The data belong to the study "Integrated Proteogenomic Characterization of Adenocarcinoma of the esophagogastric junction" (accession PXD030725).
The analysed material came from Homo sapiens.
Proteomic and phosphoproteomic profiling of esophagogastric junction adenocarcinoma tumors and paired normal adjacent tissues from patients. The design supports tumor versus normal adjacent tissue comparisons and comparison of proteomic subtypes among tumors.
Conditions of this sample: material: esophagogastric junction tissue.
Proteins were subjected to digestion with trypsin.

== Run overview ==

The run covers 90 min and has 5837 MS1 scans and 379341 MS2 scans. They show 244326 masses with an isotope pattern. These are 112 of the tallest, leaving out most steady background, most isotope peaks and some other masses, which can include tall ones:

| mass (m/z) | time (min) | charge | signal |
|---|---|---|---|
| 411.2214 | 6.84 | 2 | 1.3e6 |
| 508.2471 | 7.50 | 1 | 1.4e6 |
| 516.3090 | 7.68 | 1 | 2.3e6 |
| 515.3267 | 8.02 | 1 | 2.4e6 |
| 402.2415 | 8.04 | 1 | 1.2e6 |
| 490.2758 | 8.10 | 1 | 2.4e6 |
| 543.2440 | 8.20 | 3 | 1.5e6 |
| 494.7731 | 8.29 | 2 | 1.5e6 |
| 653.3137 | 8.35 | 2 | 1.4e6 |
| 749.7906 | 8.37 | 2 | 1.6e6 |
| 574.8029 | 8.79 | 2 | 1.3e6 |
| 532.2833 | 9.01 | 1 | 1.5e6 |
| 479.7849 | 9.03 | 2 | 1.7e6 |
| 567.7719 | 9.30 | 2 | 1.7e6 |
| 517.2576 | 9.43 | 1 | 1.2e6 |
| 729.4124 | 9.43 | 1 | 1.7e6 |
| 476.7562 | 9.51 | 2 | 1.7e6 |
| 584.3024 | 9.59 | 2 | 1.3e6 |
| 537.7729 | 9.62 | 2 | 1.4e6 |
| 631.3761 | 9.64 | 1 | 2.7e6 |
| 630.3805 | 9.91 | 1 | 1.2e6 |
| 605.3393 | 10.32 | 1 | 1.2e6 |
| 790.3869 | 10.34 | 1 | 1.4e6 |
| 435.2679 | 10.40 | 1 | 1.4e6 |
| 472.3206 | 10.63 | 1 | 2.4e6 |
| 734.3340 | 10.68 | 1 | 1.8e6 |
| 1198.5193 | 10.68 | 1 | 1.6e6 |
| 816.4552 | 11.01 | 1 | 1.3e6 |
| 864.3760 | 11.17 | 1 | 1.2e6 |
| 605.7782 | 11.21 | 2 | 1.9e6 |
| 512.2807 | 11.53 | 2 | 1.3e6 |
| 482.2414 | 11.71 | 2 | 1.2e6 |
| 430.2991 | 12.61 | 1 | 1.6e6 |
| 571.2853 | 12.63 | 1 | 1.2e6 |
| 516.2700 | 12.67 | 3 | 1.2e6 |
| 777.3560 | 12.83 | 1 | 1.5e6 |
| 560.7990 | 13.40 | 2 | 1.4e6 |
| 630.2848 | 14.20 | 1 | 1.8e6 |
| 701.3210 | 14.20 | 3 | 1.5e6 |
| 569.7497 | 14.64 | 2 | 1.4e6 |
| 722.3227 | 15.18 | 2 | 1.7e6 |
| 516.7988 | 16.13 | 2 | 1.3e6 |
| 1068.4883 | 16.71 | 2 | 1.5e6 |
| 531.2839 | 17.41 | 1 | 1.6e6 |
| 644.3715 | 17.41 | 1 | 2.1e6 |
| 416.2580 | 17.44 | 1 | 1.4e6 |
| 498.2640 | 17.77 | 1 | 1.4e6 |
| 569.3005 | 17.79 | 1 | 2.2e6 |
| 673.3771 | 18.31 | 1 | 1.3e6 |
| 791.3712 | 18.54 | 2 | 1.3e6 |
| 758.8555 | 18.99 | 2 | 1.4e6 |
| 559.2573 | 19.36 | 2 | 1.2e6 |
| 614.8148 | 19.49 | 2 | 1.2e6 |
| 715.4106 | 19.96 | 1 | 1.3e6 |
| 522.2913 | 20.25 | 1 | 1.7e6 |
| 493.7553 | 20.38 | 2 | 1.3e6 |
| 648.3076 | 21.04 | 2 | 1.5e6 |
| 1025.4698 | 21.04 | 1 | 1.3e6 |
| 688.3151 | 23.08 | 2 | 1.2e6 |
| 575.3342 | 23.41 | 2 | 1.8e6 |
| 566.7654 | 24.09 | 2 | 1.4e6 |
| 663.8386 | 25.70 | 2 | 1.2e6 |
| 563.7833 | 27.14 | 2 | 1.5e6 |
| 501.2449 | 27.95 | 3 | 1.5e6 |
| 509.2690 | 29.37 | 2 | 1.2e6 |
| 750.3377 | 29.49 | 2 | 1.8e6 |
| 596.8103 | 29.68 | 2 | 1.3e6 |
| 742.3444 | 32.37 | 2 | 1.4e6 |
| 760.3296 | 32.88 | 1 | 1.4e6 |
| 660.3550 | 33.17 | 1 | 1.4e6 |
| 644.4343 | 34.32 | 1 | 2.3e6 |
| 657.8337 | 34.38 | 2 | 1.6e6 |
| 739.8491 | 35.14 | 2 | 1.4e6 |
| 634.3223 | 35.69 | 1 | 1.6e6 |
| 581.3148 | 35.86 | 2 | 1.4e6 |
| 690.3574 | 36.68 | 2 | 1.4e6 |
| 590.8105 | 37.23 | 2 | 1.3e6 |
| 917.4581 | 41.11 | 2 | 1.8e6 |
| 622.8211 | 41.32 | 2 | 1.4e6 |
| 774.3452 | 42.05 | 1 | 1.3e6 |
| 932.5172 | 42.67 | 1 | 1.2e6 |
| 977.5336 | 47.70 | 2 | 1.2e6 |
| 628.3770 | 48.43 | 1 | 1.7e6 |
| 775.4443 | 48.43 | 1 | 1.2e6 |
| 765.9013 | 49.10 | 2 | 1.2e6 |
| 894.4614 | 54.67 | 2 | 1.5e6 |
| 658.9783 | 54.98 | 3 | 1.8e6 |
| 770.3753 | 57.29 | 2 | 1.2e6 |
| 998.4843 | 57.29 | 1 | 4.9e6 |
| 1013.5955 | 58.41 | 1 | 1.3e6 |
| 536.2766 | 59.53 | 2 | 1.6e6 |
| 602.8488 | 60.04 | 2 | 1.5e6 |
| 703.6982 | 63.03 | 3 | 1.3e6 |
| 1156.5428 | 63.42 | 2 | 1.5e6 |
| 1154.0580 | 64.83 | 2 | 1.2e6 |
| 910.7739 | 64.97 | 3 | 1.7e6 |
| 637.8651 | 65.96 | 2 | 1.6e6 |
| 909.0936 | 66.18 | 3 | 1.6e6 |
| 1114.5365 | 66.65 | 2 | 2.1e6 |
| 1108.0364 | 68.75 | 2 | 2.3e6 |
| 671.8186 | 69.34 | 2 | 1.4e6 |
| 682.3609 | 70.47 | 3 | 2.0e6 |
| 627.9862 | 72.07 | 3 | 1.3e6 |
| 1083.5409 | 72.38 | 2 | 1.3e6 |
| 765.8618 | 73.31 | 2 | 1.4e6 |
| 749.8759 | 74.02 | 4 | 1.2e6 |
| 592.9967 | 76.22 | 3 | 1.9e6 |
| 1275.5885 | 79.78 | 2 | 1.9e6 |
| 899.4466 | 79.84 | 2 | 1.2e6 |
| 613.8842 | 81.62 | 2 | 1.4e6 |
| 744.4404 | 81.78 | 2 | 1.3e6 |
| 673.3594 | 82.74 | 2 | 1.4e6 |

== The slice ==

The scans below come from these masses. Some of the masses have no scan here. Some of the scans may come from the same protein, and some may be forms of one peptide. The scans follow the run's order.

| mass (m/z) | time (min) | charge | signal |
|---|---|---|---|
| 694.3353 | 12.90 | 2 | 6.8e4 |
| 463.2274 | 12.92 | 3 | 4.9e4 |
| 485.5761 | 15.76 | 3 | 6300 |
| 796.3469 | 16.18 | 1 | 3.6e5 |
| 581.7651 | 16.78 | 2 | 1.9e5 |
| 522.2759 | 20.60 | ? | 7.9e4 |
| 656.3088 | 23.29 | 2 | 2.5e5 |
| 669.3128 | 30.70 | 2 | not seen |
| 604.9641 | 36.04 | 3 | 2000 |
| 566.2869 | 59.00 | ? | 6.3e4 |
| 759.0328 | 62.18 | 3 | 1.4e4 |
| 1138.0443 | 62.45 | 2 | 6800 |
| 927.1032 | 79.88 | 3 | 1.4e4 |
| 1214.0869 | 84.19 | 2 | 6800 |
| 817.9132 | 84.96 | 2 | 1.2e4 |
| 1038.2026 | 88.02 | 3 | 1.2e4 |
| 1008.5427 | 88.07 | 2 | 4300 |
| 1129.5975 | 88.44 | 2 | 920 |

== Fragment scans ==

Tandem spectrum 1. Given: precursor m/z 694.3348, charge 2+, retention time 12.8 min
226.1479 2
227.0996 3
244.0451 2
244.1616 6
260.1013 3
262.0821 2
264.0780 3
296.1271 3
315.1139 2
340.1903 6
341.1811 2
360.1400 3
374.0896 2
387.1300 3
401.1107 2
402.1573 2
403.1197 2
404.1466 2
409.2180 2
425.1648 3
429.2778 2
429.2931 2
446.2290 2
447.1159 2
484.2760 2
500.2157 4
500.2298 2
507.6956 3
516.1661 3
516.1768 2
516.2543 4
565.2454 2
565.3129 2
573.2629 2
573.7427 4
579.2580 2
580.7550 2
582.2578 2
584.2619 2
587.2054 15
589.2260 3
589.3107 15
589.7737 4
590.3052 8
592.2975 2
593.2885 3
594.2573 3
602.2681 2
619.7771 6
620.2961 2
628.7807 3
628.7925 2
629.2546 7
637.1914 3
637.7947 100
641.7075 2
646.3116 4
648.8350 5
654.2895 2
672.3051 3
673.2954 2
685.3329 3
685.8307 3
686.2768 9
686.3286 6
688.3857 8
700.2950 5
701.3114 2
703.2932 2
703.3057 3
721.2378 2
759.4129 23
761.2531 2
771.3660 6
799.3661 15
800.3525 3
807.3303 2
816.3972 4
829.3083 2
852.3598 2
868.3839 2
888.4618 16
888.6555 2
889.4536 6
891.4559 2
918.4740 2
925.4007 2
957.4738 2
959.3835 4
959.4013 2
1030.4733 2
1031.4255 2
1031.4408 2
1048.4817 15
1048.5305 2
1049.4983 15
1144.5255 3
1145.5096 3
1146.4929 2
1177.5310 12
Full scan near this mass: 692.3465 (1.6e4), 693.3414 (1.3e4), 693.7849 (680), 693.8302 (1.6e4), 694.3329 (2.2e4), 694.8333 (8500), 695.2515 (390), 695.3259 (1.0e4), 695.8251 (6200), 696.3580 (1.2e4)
Best match: LPEC[+57.0215]EAVC[+57.0215]GKPK (0.99)
Source protein: Haptoglobin (HP, P00738) (or a close relative)
Explained peaks:
ion	m/z
y2	244.1616
y4	429.2778
y5	589.3107
y6	688.3857
y7	759.4129
y8	888.4618
y9	1048.4817
y10	1177.5310
y11^2+	637.7947
b3	340.1903
b4	500.2157
b5	629.2546
b6	700.2950
b7	799.3661
b8	959.4013
b10	1144.5255
y9-H2O	1030.4733
y10-NH3^2+	580.7550
y11-H2O^2+	628.7925
a7	771.3660
precursor-H2O^2+	685.3329
precursor-NH3^2+	685.8307
int. PE	227.0996
int. PEC[+57.0215]	387.1300
int. PEC[+57.0215]E	516.1768
int. PEC[+57.0215]EAV	686.2768

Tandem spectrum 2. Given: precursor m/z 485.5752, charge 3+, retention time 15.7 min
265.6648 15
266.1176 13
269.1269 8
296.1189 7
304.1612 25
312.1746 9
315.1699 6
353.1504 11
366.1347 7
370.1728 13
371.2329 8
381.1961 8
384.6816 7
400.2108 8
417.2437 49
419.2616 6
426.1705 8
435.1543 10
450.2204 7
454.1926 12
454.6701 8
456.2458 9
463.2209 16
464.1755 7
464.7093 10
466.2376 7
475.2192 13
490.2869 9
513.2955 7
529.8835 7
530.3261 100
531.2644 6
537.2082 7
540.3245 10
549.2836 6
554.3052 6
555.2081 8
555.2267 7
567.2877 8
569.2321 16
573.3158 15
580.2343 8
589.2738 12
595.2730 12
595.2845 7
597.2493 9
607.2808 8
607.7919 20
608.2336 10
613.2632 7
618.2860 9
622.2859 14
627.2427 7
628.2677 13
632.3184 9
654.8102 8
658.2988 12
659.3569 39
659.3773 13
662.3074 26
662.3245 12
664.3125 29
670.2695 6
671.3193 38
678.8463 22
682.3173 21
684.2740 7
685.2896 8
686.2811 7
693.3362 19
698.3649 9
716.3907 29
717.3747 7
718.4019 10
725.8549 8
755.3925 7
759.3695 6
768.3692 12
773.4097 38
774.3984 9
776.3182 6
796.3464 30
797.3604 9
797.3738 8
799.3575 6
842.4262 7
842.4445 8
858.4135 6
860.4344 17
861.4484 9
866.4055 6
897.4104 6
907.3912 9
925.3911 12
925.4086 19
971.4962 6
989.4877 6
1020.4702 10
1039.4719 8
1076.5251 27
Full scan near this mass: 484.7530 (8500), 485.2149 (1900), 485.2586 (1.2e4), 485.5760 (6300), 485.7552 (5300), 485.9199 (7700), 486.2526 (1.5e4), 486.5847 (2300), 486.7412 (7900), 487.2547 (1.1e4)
Best match: LAGHSESGGELIER (0.99)
Source protein: GMP reductase 2 (GMPR2, Q9P2T1)
Explained peaks:
ion	m/z
y2	304.1612
y3	417.2437
y4	530.3261
y4^2+	265.6648
y5	659.3773
y6	716.3907
y7	773.4097
y8	860.4344
y9	989.4877
y10	1076.5251
y13^2+	671.3193
b5	466.2376
b6	595.2845
b7	682.3173
b8^2+	370.1728
b9	796.3464
b10	925.4086
y4-NH3	513.2955
y7-H2O	755.3925
y8-H2O	842.4445
y9-H2O	971.4962
y13-H2O^2+	662.3245
b7-H2O	664.3125
b10-H2O	907.3912
b10-H2O^2+	454.1926
b11-H2O	1020.4702
b12-H2O^2+	567.2877

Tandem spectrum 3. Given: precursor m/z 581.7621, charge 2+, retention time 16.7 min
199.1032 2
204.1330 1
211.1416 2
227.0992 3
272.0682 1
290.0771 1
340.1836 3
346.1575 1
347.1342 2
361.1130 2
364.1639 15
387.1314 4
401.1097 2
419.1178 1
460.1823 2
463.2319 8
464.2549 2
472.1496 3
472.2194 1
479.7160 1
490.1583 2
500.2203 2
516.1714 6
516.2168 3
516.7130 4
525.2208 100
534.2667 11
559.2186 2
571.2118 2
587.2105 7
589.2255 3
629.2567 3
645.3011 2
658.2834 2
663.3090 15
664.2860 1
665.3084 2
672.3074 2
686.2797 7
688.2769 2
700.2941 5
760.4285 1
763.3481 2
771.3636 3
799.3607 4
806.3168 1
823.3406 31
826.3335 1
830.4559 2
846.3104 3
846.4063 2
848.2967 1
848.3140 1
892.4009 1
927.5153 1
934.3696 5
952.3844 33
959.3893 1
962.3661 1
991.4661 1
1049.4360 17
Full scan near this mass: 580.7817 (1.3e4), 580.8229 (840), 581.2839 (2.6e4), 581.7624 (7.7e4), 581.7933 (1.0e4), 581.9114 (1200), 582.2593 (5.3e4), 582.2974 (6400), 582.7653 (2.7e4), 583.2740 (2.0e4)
Compared with scan 1, this peptide measures about 225.15 Da lighter. Recurring here: that scan's b3, b4, b5, b6, b7 and b8. Moved by the same mass: that scan's y4 to 204.1330 (y2 here), y5 to 364.1639 (y3 here), y6 to 463.2319 (y4 here), y7 to 534.2667 (y5 here), y8 to 663.3090 (y6 here).
Best match: LPEC[+57.0215]EAVC[+57.0215]GK (0.99)
Source protein: Haptoglobin (HP, P00738) (or a close relative)
Explained peaks:
ion	m/z
y2	204.1330
y3	364.1639
y4	463.2319
y5	534.2667
y6	663.3090
y7	823.3406
y8	952.3844
y9	1049.4360
y9^2+	525.2208
b2	211.1416
b3	340.1836
b4	500.2203
b5	629.2567
b6	700.2941
b7	799.3607
b8	959.3893
y3-NH3	347.1342
y6-H2O	645.3011
y7-NH3	806.3168
y8-H2O	934.3696
y9-H2O^2+	516.2168
y9-NH3^2+	516.7130
a4	472.2194
a7	771.3636
int. PE	227.0992
int. EC[+57.0215]-H2O	272.0682
int. EC[+57.0215]	290.0771
int. C[+57.0215]EA	361.1130
int. PEC[+57.0215]	387.1314
int. EC[+57.0215]E-H2O	401.1097
int. EC[+57.0215]E	419.1178
int. C[+57.0215]EAV	460.1823
int. EC[+57.0215]EA	490.1583
int. PEC[+57.0215]E	516.1714
int. PEC[+57.0215]EA	587.2105
int. PEC[+57.0215]EAV	686.2797

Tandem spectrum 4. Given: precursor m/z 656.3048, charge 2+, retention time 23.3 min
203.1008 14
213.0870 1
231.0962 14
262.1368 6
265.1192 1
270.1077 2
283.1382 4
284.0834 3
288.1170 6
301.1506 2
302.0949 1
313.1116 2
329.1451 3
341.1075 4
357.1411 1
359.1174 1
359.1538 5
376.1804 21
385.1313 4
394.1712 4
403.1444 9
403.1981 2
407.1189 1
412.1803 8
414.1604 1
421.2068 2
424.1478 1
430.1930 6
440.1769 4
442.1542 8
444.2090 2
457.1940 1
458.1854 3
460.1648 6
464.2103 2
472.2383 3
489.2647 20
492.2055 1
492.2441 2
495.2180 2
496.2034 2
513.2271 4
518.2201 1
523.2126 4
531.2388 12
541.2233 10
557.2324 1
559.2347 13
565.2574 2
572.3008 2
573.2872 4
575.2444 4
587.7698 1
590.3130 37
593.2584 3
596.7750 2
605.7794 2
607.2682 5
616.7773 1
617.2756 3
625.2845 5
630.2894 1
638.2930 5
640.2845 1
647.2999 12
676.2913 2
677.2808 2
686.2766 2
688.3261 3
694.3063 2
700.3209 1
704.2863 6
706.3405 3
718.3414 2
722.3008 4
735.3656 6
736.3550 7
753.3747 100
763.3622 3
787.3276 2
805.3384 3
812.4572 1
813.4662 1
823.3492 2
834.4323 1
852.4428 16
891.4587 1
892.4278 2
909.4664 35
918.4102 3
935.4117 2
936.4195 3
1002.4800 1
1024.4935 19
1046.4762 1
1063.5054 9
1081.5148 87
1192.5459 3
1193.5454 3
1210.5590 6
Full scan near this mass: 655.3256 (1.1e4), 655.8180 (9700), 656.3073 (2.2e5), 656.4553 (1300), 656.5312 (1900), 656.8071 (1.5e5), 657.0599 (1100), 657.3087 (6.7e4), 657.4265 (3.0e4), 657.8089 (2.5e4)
Best match: TEGDGVYTLNDK (0.99)
Source protein: Haptoglobin (HP, P00738) (or a close relative)
Explained peaks:
ion	m/z
y2	262.1368
y3	376.1804
y4	489.2647
y5	590.3130
y6	753.3747
y7	852.4428
y8	909.4664
y9	1024.4935
y10	1081.5148
y11	1210.5590
y11^2+	605.7794
b2	231.0962
b3	288.1170
b4	403.1444
b5	460.1648
b6	559.2347
b7	722.3008
b8	823.3492
b9	936.4195
y3-NH3	359.1538
y4-NH3	472.2383
y5-H2O	572.3008
y5-NH3	573.2872
y6-H2O	735.3656
y6-NH3	736.3550
y7-H2O	834.4323
y8-H2O	891.4587
y8-NH3	892.4278
y10-H2O	1063.5054
y11-H2O	1192.5459
y11-H2O^2+	596.7750
b2-H2O	213.0870
b3-H2O	270.1077
b4-H2O	385.1313
b5-H2O	442.1542
b6-H2O	541.2233
b7-H2O	704.2863
b8-H2O	805.3384
b9-H2O	918.4102
a2	203.1008
a6	531.2388
a7	694.3063
precursor-H2O^2+	647.2999
int. YT	265.1192
int. EGD	302.0949
int. GDGV	329.1451
int. EGDG	359.1174
int. GVYT	421.2068
int. TLND	444.2090
int. YTLN	492.2441
y11-H2O isotope	1193.5454

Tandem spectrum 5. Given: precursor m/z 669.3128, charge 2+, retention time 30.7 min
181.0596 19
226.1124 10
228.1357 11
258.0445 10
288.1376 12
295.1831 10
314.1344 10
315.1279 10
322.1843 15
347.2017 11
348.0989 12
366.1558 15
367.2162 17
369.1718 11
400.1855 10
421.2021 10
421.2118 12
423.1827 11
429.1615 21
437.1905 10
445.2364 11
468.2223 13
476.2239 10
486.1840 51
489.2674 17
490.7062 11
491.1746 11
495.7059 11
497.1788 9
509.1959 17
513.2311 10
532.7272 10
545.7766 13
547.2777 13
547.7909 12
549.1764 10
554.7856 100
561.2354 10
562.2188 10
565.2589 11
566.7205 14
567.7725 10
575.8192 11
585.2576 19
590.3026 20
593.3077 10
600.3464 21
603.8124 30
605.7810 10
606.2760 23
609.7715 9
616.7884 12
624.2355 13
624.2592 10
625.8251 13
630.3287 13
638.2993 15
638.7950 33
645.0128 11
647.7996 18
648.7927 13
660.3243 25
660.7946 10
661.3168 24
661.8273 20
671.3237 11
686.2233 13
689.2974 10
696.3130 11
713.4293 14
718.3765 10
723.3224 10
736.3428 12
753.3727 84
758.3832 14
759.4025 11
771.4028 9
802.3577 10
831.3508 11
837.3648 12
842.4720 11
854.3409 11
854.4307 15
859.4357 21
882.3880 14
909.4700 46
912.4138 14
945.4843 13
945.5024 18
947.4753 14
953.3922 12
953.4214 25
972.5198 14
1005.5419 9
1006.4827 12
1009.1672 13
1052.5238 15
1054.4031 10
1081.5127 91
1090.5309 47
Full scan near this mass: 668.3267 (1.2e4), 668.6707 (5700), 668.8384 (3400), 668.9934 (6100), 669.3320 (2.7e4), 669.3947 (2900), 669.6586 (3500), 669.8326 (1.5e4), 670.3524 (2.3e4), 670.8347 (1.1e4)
Relative to scan 4, the neutral mass is about 26.02 Da heavier. Recurring here: that scan's y4, y6, y8, y10 and y11^2+. Shifted by that mass: that scan's b3 to 314.1344, b4 to 429.1615, b5 to 486.1840, b6 to 585.2576.
Best match: [+26.0157]-TEGDGVYTLNDK (0.90)
Source protein: Haptoglobin (HP, P00738) (or a close relative)
Explained peaks:
ion	m/z
y4	489.2674
y6	753.3727
y8	909.4700
y10	1081.5127
y11^2+	605.7810
b3	314.1344
b4	429.1615
b5	486.1840
b6	585.2576
y6-NH3	736.3428
y9-H2O	1006.4827
b8-H2O	831.3508
precursor-NH3^2+	660.7946

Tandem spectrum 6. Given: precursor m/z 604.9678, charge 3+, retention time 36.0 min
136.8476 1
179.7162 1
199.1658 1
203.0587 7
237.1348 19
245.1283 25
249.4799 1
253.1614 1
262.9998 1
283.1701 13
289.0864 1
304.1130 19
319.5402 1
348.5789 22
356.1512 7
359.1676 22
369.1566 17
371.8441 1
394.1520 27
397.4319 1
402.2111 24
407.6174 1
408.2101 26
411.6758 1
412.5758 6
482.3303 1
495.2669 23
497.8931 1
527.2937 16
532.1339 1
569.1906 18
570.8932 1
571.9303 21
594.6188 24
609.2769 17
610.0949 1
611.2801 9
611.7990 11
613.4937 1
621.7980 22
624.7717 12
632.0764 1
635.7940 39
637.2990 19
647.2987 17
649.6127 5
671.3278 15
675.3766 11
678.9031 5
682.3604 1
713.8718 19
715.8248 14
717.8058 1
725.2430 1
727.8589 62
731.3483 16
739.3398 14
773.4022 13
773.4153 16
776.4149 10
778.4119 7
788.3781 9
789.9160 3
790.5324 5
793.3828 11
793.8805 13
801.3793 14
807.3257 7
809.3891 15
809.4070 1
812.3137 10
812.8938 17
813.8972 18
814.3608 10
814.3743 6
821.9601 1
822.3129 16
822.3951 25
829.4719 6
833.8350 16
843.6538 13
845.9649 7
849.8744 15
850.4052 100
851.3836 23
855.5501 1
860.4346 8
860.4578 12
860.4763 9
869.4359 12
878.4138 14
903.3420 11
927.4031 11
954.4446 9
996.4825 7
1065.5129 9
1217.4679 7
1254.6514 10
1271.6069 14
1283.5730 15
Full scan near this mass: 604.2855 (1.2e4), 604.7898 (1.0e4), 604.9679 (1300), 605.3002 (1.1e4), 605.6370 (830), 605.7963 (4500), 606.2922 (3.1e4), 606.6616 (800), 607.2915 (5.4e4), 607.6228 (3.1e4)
Against scan 2, the neutral mass is about 358.18 Da heavier. Recurring here: that scan's y7 and y13^2+. Shifted by that mass: that scan's b10 to 1283.5730 (b14 here).
Best match: LGGMLAGHSESGGELIER (0.75)
Source protein: GMP reductase 2 (GMPR2, Q9P2T1), if the peptide is right
Explained peaks:
ion	m/z
y7	773.4153
y8	860.4578
y12^2+	635.7940
y13^2+	671.3278
y14^2+	727.8589
y15^2+	793.3828
y17^2+	850.4052
b4	359.1676
b14	1283.5730
y16-H2O^2+	812.8938
int. SES	304.1130
y15^2+ isotope	793.8805

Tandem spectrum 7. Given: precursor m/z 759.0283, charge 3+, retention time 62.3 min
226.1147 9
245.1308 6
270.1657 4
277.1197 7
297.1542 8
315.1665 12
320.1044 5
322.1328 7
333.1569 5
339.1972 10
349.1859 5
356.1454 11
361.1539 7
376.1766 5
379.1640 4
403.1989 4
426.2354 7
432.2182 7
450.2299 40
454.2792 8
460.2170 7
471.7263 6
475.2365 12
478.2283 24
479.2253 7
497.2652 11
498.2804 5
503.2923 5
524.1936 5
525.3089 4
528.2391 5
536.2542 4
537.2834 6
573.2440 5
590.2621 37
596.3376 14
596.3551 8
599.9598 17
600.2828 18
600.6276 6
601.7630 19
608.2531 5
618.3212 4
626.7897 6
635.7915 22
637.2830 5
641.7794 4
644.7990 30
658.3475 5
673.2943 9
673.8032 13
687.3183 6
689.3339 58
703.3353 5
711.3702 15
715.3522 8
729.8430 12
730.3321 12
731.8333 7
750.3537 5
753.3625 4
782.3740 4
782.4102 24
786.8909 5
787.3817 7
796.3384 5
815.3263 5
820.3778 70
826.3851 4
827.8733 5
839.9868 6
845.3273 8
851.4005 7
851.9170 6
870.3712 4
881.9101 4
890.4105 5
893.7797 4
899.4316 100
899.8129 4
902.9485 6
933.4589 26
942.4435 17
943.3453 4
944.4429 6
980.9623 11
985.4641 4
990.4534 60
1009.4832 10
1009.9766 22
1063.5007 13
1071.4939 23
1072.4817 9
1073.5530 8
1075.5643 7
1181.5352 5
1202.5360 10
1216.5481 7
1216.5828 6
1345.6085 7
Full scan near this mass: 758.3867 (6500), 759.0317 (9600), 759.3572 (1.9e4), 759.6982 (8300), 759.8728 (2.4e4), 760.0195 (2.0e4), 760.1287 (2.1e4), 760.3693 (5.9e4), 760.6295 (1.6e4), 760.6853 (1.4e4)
Best match: TGVGYPQLSAVMEC[+57.0215]ADAAHGLK (0.99)
Source protein: GMP reductase 2 (GMPR2, Q9P2T1)
Explained peaks:
ion	m/z
y4	454.2792
y5	525.3089
y6	596.3551
y7	711.3702
y8	782.4102
y9	942.4435
y9^2+	471.7263
y10	1071.4939
y10^2+	536.2542
y11	1202.5360
y11^2+	601.7630
y14^2+	730.3321
y15^2+	786.8909
y17^2+	899.4316
y18^2+	980.9623
y19^2+	1009.4832
b4	315.1665
b5	478.2283
b7	703.3353
b11	1073.5530
b4-H2O	297.1542
b5-H2O	460.2170
a5	450.2299
precursor-NH3^3+	753.3625
int. PQLS	426.2354
int. PQLSAV	596.3376
y19^2+ isotope	1009.9766

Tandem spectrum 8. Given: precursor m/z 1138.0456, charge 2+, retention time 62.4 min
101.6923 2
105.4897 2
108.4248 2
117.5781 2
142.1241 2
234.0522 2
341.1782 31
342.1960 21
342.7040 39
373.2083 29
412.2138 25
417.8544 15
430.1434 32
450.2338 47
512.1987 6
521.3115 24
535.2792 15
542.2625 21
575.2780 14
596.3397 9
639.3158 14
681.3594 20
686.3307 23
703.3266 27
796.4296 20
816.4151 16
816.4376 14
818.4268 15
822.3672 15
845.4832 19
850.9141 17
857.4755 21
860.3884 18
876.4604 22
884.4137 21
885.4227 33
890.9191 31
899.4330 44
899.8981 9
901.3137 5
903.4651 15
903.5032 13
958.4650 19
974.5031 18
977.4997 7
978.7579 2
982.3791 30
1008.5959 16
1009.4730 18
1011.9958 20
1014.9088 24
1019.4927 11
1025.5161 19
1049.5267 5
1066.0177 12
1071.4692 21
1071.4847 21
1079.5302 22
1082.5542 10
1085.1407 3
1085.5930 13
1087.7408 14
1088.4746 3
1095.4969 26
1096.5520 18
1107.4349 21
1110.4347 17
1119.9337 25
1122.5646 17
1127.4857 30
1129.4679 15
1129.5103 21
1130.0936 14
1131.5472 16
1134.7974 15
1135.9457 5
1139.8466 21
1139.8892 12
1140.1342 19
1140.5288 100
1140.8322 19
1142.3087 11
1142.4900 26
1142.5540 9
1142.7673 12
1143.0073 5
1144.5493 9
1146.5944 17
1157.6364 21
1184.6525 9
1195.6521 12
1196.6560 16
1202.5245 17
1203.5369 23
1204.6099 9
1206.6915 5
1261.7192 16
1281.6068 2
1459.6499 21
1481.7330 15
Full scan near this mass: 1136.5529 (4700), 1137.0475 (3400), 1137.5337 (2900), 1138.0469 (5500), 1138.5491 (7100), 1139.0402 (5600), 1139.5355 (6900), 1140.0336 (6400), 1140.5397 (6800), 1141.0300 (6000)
The same neutral mass as scan 7, in a different charge state and at about the same time. The peaks in common include scan 7's y10, y11, y17^2+ and y19^2+.
Best match: TGVGYPQLSAVMEC[+57.0215]ADAAHGLK (0.90)
Source protein: GMP reductase 2 (GMPR2, Q9P2T1)
Explained peaks:
ion	m/z
y6	596.3397
y10	1071.4847
y11	1202.5245
y14	1459.6499
y16^2+	850.9141
y17^2+	899.4330
y19^2+	1009.4730
b6	575.2780
b8	816.4151
b9	903.4651
b10	974.5031
b12	1204.6099
y17-NH3^2+	890.9191
precursor-NH3^2+	1129.5103
y11 isotope	1203.5369

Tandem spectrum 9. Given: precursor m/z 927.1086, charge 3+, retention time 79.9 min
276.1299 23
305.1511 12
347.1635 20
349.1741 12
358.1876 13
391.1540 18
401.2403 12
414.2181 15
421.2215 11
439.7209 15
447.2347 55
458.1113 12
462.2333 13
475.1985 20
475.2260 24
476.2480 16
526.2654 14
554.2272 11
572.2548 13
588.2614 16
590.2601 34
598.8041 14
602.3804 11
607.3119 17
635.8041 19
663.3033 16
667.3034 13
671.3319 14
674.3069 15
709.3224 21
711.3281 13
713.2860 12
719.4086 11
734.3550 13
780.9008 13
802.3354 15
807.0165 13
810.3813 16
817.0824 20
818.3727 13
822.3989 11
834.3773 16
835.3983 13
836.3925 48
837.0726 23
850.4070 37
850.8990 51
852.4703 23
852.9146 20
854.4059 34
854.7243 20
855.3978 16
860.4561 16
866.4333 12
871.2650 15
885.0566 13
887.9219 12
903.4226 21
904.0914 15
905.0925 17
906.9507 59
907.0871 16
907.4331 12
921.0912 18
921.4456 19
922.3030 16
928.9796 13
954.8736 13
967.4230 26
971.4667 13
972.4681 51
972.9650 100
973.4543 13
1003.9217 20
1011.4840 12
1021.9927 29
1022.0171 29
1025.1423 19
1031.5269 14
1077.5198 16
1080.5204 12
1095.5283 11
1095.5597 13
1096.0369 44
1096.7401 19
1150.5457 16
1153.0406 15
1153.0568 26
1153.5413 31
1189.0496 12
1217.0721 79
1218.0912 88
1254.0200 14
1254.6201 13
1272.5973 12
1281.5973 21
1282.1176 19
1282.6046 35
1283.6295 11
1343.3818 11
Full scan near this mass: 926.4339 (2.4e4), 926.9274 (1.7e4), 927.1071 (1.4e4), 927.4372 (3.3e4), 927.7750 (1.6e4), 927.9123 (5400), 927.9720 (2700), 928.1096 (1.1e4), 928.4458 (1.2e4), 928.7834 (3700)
Best match: AFGAGADFVMLGGMLAGHSESGGELIER (0.90)
Source protein: GMP reductase 2 (GMPR2, Q9P2T1)
Explained peaks:
ion	m/z
y8	860.4561
y12^2+	635.8041
y13^2+	671.3319
y17^2+	850.4070
y18^2+	906.9507
y19^2+	972.4681
y20^2+	1021.9927
y21^2+	1095.5283
y22^2+	1153.0568
y24^2+	1217.0721
y25^3+	835.3983
y26^3+	854.4059
b3	276.1299
b6	475.2260
b7	590.2601
b9	836.3925
b10	967.4230
b11	1080.5204
y9-H2O	971.4667
y26-NH3^2+	1272.5973
b7-H2O	572.2548
b9-H2O	818.3727
a6	447.2347
precursor-H2O^3+	921.0912
precursor-NH3^3+	921.4456
y19^2+ isotope	972.9650

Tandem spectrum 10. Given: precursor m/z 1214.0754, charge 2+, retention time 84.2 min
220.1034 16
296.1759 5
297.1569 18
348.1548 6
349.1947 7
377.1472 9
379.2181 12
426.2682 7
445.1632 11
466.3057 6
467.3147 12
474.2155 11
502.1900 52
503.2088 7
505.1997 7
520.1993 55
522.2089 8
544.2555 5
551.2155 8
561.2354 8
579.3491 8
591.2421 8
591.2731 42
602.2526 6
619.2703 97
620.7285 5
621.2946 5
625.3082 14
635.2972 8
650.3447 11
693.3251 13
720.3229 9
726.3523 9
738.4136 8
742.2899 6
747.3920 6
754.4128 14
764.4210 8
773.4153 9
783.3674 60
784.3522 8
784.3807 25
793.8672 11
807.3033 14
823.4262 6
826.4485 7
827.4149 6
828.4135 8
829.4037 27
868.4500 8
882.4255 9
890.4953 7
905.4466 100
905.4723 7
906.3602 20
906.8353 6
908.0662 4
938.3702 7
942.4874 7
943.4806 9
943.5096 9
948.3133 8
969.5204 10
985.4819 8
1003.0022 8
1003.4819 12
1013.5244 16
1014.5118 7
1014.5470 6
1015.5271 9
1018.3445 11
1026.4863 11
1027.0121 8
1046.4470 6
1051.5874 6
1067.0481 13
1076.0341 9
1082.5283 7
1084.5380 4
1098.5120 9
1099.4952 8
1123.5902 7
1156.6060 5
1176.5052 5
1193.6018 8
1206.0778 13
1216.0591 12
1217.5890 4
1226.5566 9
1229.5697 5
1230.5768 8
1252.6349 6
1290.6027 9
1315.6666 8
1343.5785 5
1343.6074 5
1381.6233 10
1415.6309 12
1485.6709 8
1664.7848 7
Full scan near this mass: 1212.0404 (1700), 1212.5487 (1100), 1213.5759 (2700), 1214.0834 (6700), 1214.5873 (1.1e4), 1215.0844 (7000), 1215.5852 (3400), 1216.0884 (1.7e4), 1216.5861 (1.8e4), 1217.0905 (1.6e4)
Best match: [-17.0265]-QTYSGVPIIAANMDTVGTFEMAK (0.99)
Source protein: GMP reductase 2 (GMPR2, Q9P2T1)
Explained peaks:
ion	m/z
y3	349.1947
y5	625.3082
y6	726.3523
y7	783.3674
y8	882.4255
y10	1098.5120
y11	1229.5697
y12	1343.6074
y14	1485.6709
b5	520.1993
b6	619.2703
b8	829.4037
b9	942.4874
b10	1013.5244
b4-H2O	445.1632
b5-H2O	502.1900
b6-NH3	602.2526
a3	348.1548
a6	591.2731

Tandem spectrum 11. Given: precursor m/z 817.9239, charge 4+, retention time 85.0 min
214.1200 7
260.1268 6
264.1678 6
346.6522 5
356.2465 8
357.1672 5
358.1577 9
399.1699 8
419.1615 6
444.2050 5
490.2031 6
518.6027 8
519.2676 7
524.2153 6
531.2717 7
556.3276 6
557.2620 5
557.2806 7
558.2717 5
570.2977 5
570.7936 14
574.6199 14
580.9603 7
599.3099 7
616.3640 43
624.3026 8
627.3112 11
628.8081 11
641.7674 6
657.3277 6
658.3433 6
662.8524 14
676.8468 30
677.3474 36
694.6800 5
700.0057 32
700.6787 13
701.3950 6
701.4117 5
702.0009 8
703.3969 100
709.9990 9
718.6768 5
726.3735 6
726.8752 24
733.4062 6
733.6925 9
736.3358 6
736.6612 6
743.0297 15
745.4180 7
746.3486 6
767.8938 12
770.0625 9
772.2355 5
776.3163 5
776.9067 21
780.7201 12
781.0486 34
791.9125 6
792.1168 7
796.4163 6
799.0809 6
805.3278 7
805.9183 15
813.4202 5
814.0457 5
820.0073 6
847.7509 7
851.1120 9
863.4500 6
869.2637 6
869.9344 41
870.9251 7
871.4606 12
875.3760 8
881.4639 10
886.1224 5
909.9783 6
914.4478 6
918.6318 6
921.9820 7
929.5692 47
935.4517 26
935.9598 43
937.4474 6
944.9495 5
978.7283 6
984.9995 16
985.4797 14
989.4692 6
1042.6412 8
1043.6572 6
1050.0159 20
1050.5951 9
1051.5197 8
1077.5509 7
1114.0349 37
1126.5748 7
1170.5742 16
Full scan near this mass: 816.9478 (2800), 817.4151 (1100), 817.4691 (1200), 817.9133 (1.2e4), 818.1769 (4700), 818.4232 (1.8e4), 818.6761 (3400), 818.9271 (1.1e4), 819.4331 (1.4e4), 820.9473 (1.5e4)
Best match: RFPQHTIMAGNVVTGEMVEELILSGADIIK (0.90)
Source protein: GMP reductase 2 (GMPR2, Q9P2T1)
Explained peaks:
ion	m/z
y6	616.3640
y7	703.3969
y9	929.5692
y10	1042.6412
b10^2+	570.2977
b11^2+	627.3112
b12^2+	676.8468
b13^2+	726.3735
b14^2+	776.9067
b16^2+	869.9344
b17^2+	935.4517
b18^2+	984.9995
b19^3+	700.0057
b20^2+	1114.0349
b20^3+	743.0297
b21^2+	1170.5742
b21^3+	780.7201
b7-NH3	863.4500
b14-H2O^2+	767.8938
b15-H2O^2+	796.4163
precursor-H2O^4+	813.4202
int. NV	214.1200
int. VEE	358.1577
int. TGEM	419.1615
b12^2+ isotope	677.3474
b21^3+ isotope	781.0486
b17^2+ isotope	935.9598

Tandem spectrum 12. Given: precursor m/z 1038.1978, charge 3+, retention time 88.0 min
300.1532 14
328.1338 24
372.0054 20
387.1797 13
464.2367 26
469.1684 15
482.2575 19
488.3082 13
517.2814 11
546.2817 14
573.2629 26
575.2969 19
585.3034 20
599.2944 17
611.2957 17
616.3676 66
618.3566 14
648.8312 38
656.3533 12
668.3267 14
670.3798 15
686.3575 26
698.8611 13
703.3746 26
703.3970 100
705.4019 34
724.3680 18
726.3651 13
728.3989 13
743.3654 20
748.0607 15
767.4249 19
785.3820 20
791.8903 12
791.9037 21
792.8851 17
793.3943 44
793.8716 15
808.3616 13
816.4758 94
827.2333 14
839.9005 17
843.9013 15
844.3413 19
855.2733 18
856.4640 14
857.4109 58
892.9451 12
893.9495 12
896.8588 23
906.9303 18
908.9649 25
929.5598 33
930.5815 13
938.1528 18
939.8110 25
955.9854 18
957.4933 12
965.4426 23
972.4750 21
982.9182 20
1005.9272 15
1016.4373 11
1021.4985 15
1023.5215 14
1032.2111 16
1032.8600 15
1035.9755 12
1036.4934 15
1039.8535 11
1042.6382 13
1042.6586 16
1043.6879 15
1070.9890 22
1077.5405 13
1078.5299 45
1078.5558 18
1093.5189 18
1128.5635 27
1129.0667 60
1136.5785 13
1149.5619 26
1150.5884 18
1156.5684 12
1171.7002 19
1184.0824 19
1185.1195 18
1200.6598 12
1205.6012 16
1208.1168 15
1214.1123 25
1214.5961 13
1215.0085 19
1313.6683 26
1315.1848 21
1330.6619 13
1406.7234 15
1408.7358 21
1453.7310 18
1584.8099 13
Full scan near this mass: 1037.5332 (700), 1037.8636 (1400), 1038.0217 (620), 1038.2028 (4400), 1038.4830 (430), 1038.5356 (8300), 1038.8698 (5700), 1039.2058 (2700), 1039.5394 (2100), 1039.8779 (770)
Relative to scan 11, the neutral mass is about 156.09 Da lighter. Recurring here: that scan's y6, y7, y9 and y10. Moved by the same mass, divided by the ion's charge: scan 11's b14^2+ to 698.8611 (b13^2+ here), b16^2+ to 791.8903 (b15^2+ here), b17^2+ to 857.4109 (b16^2+ here), b20^2+ to 1035.9755 (b19^2+ here).
Best match: FPQHTIMAGNVVTGEMVEELILSGADIIK (0.99)
Source protein: GMP reductase 2 (GMPR2, Q9P2T1)
Explained peaks:
ion	m/z
y4	488.3082
y6	616.3676
y7	703.3970
y8	816.4758
y9	929.5598
y10	1042.6586
y11	1171.7002
b5	611.2957
b6	724.3680
b13^2+	698.8611
b14	1453.7310
b15^2+	791.8903
b16^2+	857.4109
b17^2+	906.9303
b19^2+	1035.9755
b22^2+	1205.6012
precursor-H2O^3+	1032.2111
int. ADI	300.1532

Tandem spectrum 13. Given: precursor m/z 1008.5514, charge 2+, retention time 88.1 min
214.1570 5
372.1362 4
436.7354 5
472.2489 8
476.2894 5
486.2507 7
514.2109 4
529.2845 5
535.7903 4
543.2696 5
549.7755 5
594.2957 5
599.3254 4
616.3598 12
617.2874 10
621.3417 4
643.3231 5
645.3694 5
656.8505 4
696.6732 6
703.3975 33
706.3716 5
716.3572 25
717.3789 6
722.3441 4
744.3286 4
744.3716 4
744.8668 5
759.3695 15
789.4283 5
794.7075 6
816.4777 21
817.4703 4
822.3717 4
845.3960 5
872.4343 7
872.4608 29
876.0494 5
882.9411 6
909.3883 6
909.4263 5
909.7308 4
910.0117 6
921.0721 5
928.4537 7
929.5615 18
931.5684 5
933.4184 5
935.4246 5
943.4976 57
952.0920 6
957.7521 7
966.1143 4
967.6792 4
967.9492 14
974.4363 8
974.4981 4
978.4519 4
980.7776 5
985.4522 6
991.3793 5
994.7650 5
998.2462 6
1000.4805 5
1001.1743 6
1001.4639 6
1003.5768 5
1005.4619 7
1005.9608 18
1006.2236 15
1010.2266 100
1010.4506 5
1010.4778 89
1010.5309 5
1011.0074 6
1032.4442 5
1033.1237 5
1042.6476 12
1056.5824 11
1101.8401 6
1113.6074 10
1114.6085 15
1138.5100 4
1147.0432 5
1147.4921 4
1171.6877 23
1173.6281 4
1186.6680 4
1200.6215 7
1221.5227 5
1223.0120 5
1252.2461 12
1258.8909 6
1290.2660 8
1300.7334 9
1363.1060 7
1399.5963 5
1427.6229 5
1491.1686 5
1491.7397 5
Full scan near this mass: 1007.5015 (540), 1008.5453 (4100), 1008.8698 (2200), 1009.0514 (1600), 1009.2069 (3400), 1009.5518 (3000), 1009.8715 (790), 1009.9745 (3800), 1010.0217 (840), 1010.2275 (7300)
Against scan 12, the neutral mass is about 1096.48 Da lighter. The peaks in common include scan 12's y6, y7, y8, y9, y10 and y11.
Best match: VVTGEMVEELILSGADIIK (0.99)
Source protein: GMP reductase 2 (GMPR2, Q9P2T1) (or a close relative)
Explained peaks:
ion	m/z
y6	616.3598
y7	703.3975
y8	816.4777
y9	929.5615
y10	1042.6476
y11	1171.6877
y12	1300.7334
b5	486.2507
b6	617.2874
b7	716.3572
b8	845.3960
b9	974.4363
b11	1200.6215
y6-NH3	599.3254

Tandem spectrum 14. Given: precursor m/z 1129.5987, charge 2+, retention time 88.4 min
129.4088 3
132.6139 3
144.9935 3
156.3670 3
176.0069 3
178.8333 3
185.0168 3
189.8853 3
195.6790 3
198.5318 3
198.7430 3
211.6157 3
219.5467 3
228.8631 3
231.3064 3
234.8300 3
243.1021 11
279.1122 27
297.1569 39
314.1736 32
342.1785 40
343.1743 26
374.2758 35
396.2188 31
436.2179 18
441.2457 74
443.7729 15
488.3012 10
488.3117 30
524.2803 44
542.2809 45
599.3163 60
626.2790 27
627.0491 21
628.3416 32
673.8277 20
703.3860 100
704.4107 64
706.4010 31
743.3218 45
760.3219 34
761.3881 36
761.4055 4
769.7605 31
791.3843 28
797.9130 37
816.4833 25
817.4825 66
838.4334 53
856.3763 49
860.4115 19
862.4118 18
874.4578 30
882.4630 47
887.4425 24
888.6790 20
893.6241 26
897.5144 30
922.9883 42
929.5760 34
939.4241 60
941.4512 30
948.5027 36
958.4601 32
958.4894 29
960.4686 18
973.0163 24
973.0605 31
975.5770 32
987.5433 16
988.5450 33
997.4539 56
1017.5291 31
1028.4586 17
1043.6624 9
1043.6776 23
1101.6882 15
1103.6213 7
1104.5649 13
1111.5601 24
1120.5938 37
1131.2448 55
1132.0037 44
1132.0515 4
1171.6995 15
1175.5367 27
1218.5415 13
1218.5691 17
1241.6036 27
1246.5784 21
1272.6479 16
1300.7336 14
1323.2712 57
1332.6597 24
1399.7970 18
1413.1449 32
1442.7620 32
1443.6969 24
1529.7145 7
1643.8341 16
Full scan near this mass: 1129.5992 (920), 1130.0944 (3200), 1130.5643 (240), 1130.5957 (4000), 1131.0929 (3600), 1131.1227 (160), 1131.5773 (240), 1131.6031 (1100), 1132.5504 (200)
Compared with scan 13, this peptide measures about 242.09 Da heavier. The peaks in common include scan 13's y7, y8, y9, y11 and y12. Moved by the same mass: that scan's b7 to 958.4601 (b10 here).
Best match: AGNVVTGEMVEELILSGADIIK (0.60)
Source protein: GMP reductase 2 (GMPR2, Q9P2T1) (or a close relative), if the peptide is right
Explained peaks:
ion	m/z
y4	488.3117
y7	703.3860
y8	816.4833
y9	929.5760
y11	1171.6995
y12	1300.7336
y13	1399.7970
b4	342.1785
b5	441.2457
b7	599.3163
b10	958.4601
b6-H2O	524.2803
b10-NH3	941.4512
precursor-H2O^2+	1120.5938

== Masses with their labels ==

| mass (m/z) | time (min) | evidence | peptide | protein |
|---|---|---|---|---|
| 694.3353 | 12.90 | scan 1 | LPEC[+57.0215]EAVC[+57.0215]GKPK | HP (or a close relative) |
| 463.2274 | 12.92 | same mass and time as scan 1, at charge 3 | LPEC[+57.0215]EAVC[+57.0215]GKPK | HP (or a close relative) |
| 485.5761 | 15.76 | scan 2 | LAGHSESGGELIER | GMPR2 |
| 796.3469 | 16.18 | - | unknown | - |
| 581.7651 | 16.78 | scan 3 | LPEC[+57.0215]EAVC[+57.0215]GK | HP (or a close relative) |
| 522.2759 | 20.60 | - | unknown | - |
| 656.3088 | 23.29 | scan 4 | TEGDGVYTLNDK | HP (or a close relative) |
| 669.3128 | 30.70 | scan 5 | [+26.0157]-TEGDGVYTLNDK | HP (or a close relative) |
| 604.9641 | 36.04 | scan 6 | LGGMLAGHSESGGELIER (uncertain) | GMPR2, if the peptide is right |
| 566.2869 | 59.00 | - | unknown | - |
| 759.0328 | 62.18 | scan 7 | TGVGYPQLSAVMEC[+57.0215]ADAAHGLK | GMPR2 |
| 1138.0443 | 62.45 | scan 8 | TGVGYPQLSAVMEC[+57.0215]ADAAHGLK | GMPR2 |
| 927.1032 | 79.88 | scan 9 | AFGAGADFVMLGGMLAGHSESGGELIER | GMPR2 |
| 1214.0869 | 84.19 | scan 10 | [-17.0265]-QTYSGVPIIAANMDTVGTFEMAK | GMPR2 |
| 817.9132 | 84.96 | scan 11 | RFPQHTIMAGNVVTGEMVEELILSGADIIK | GMPR2 |
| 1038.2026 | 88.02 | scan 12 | FPQHTIMAGNVVTGEMVEELILSGADIIK | GMPR2 |
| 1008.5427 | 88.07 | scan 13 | VVTGEMVEELILSGADIIK | GMPR2 (or a close relative) |
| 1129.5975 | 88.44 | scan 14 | AGNVVTGEMVEELILSGADIIK (uncertain) | GMPR2 (or a close relative), if the peptide is right |

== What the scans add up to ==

- Scans 1, 3, 4 and 5: 3 peptides of Haptoglobin (HP, P00738). These scans cover residues 60-71 and 142-153 of its 406 residues. Each could also come from a close relative.
- Scans 2, 7, 8, 9, 10, 11, 12 and 13: 7 peptides of GMP reductase 2 (GMPR2, Q9P2T1). These scans cover residues 43-65, 148-177, 192-213 and 231-258 of its 348 residues. 1 of the peptides could also come from a close relative. Scans 6 and 14 may belong here too.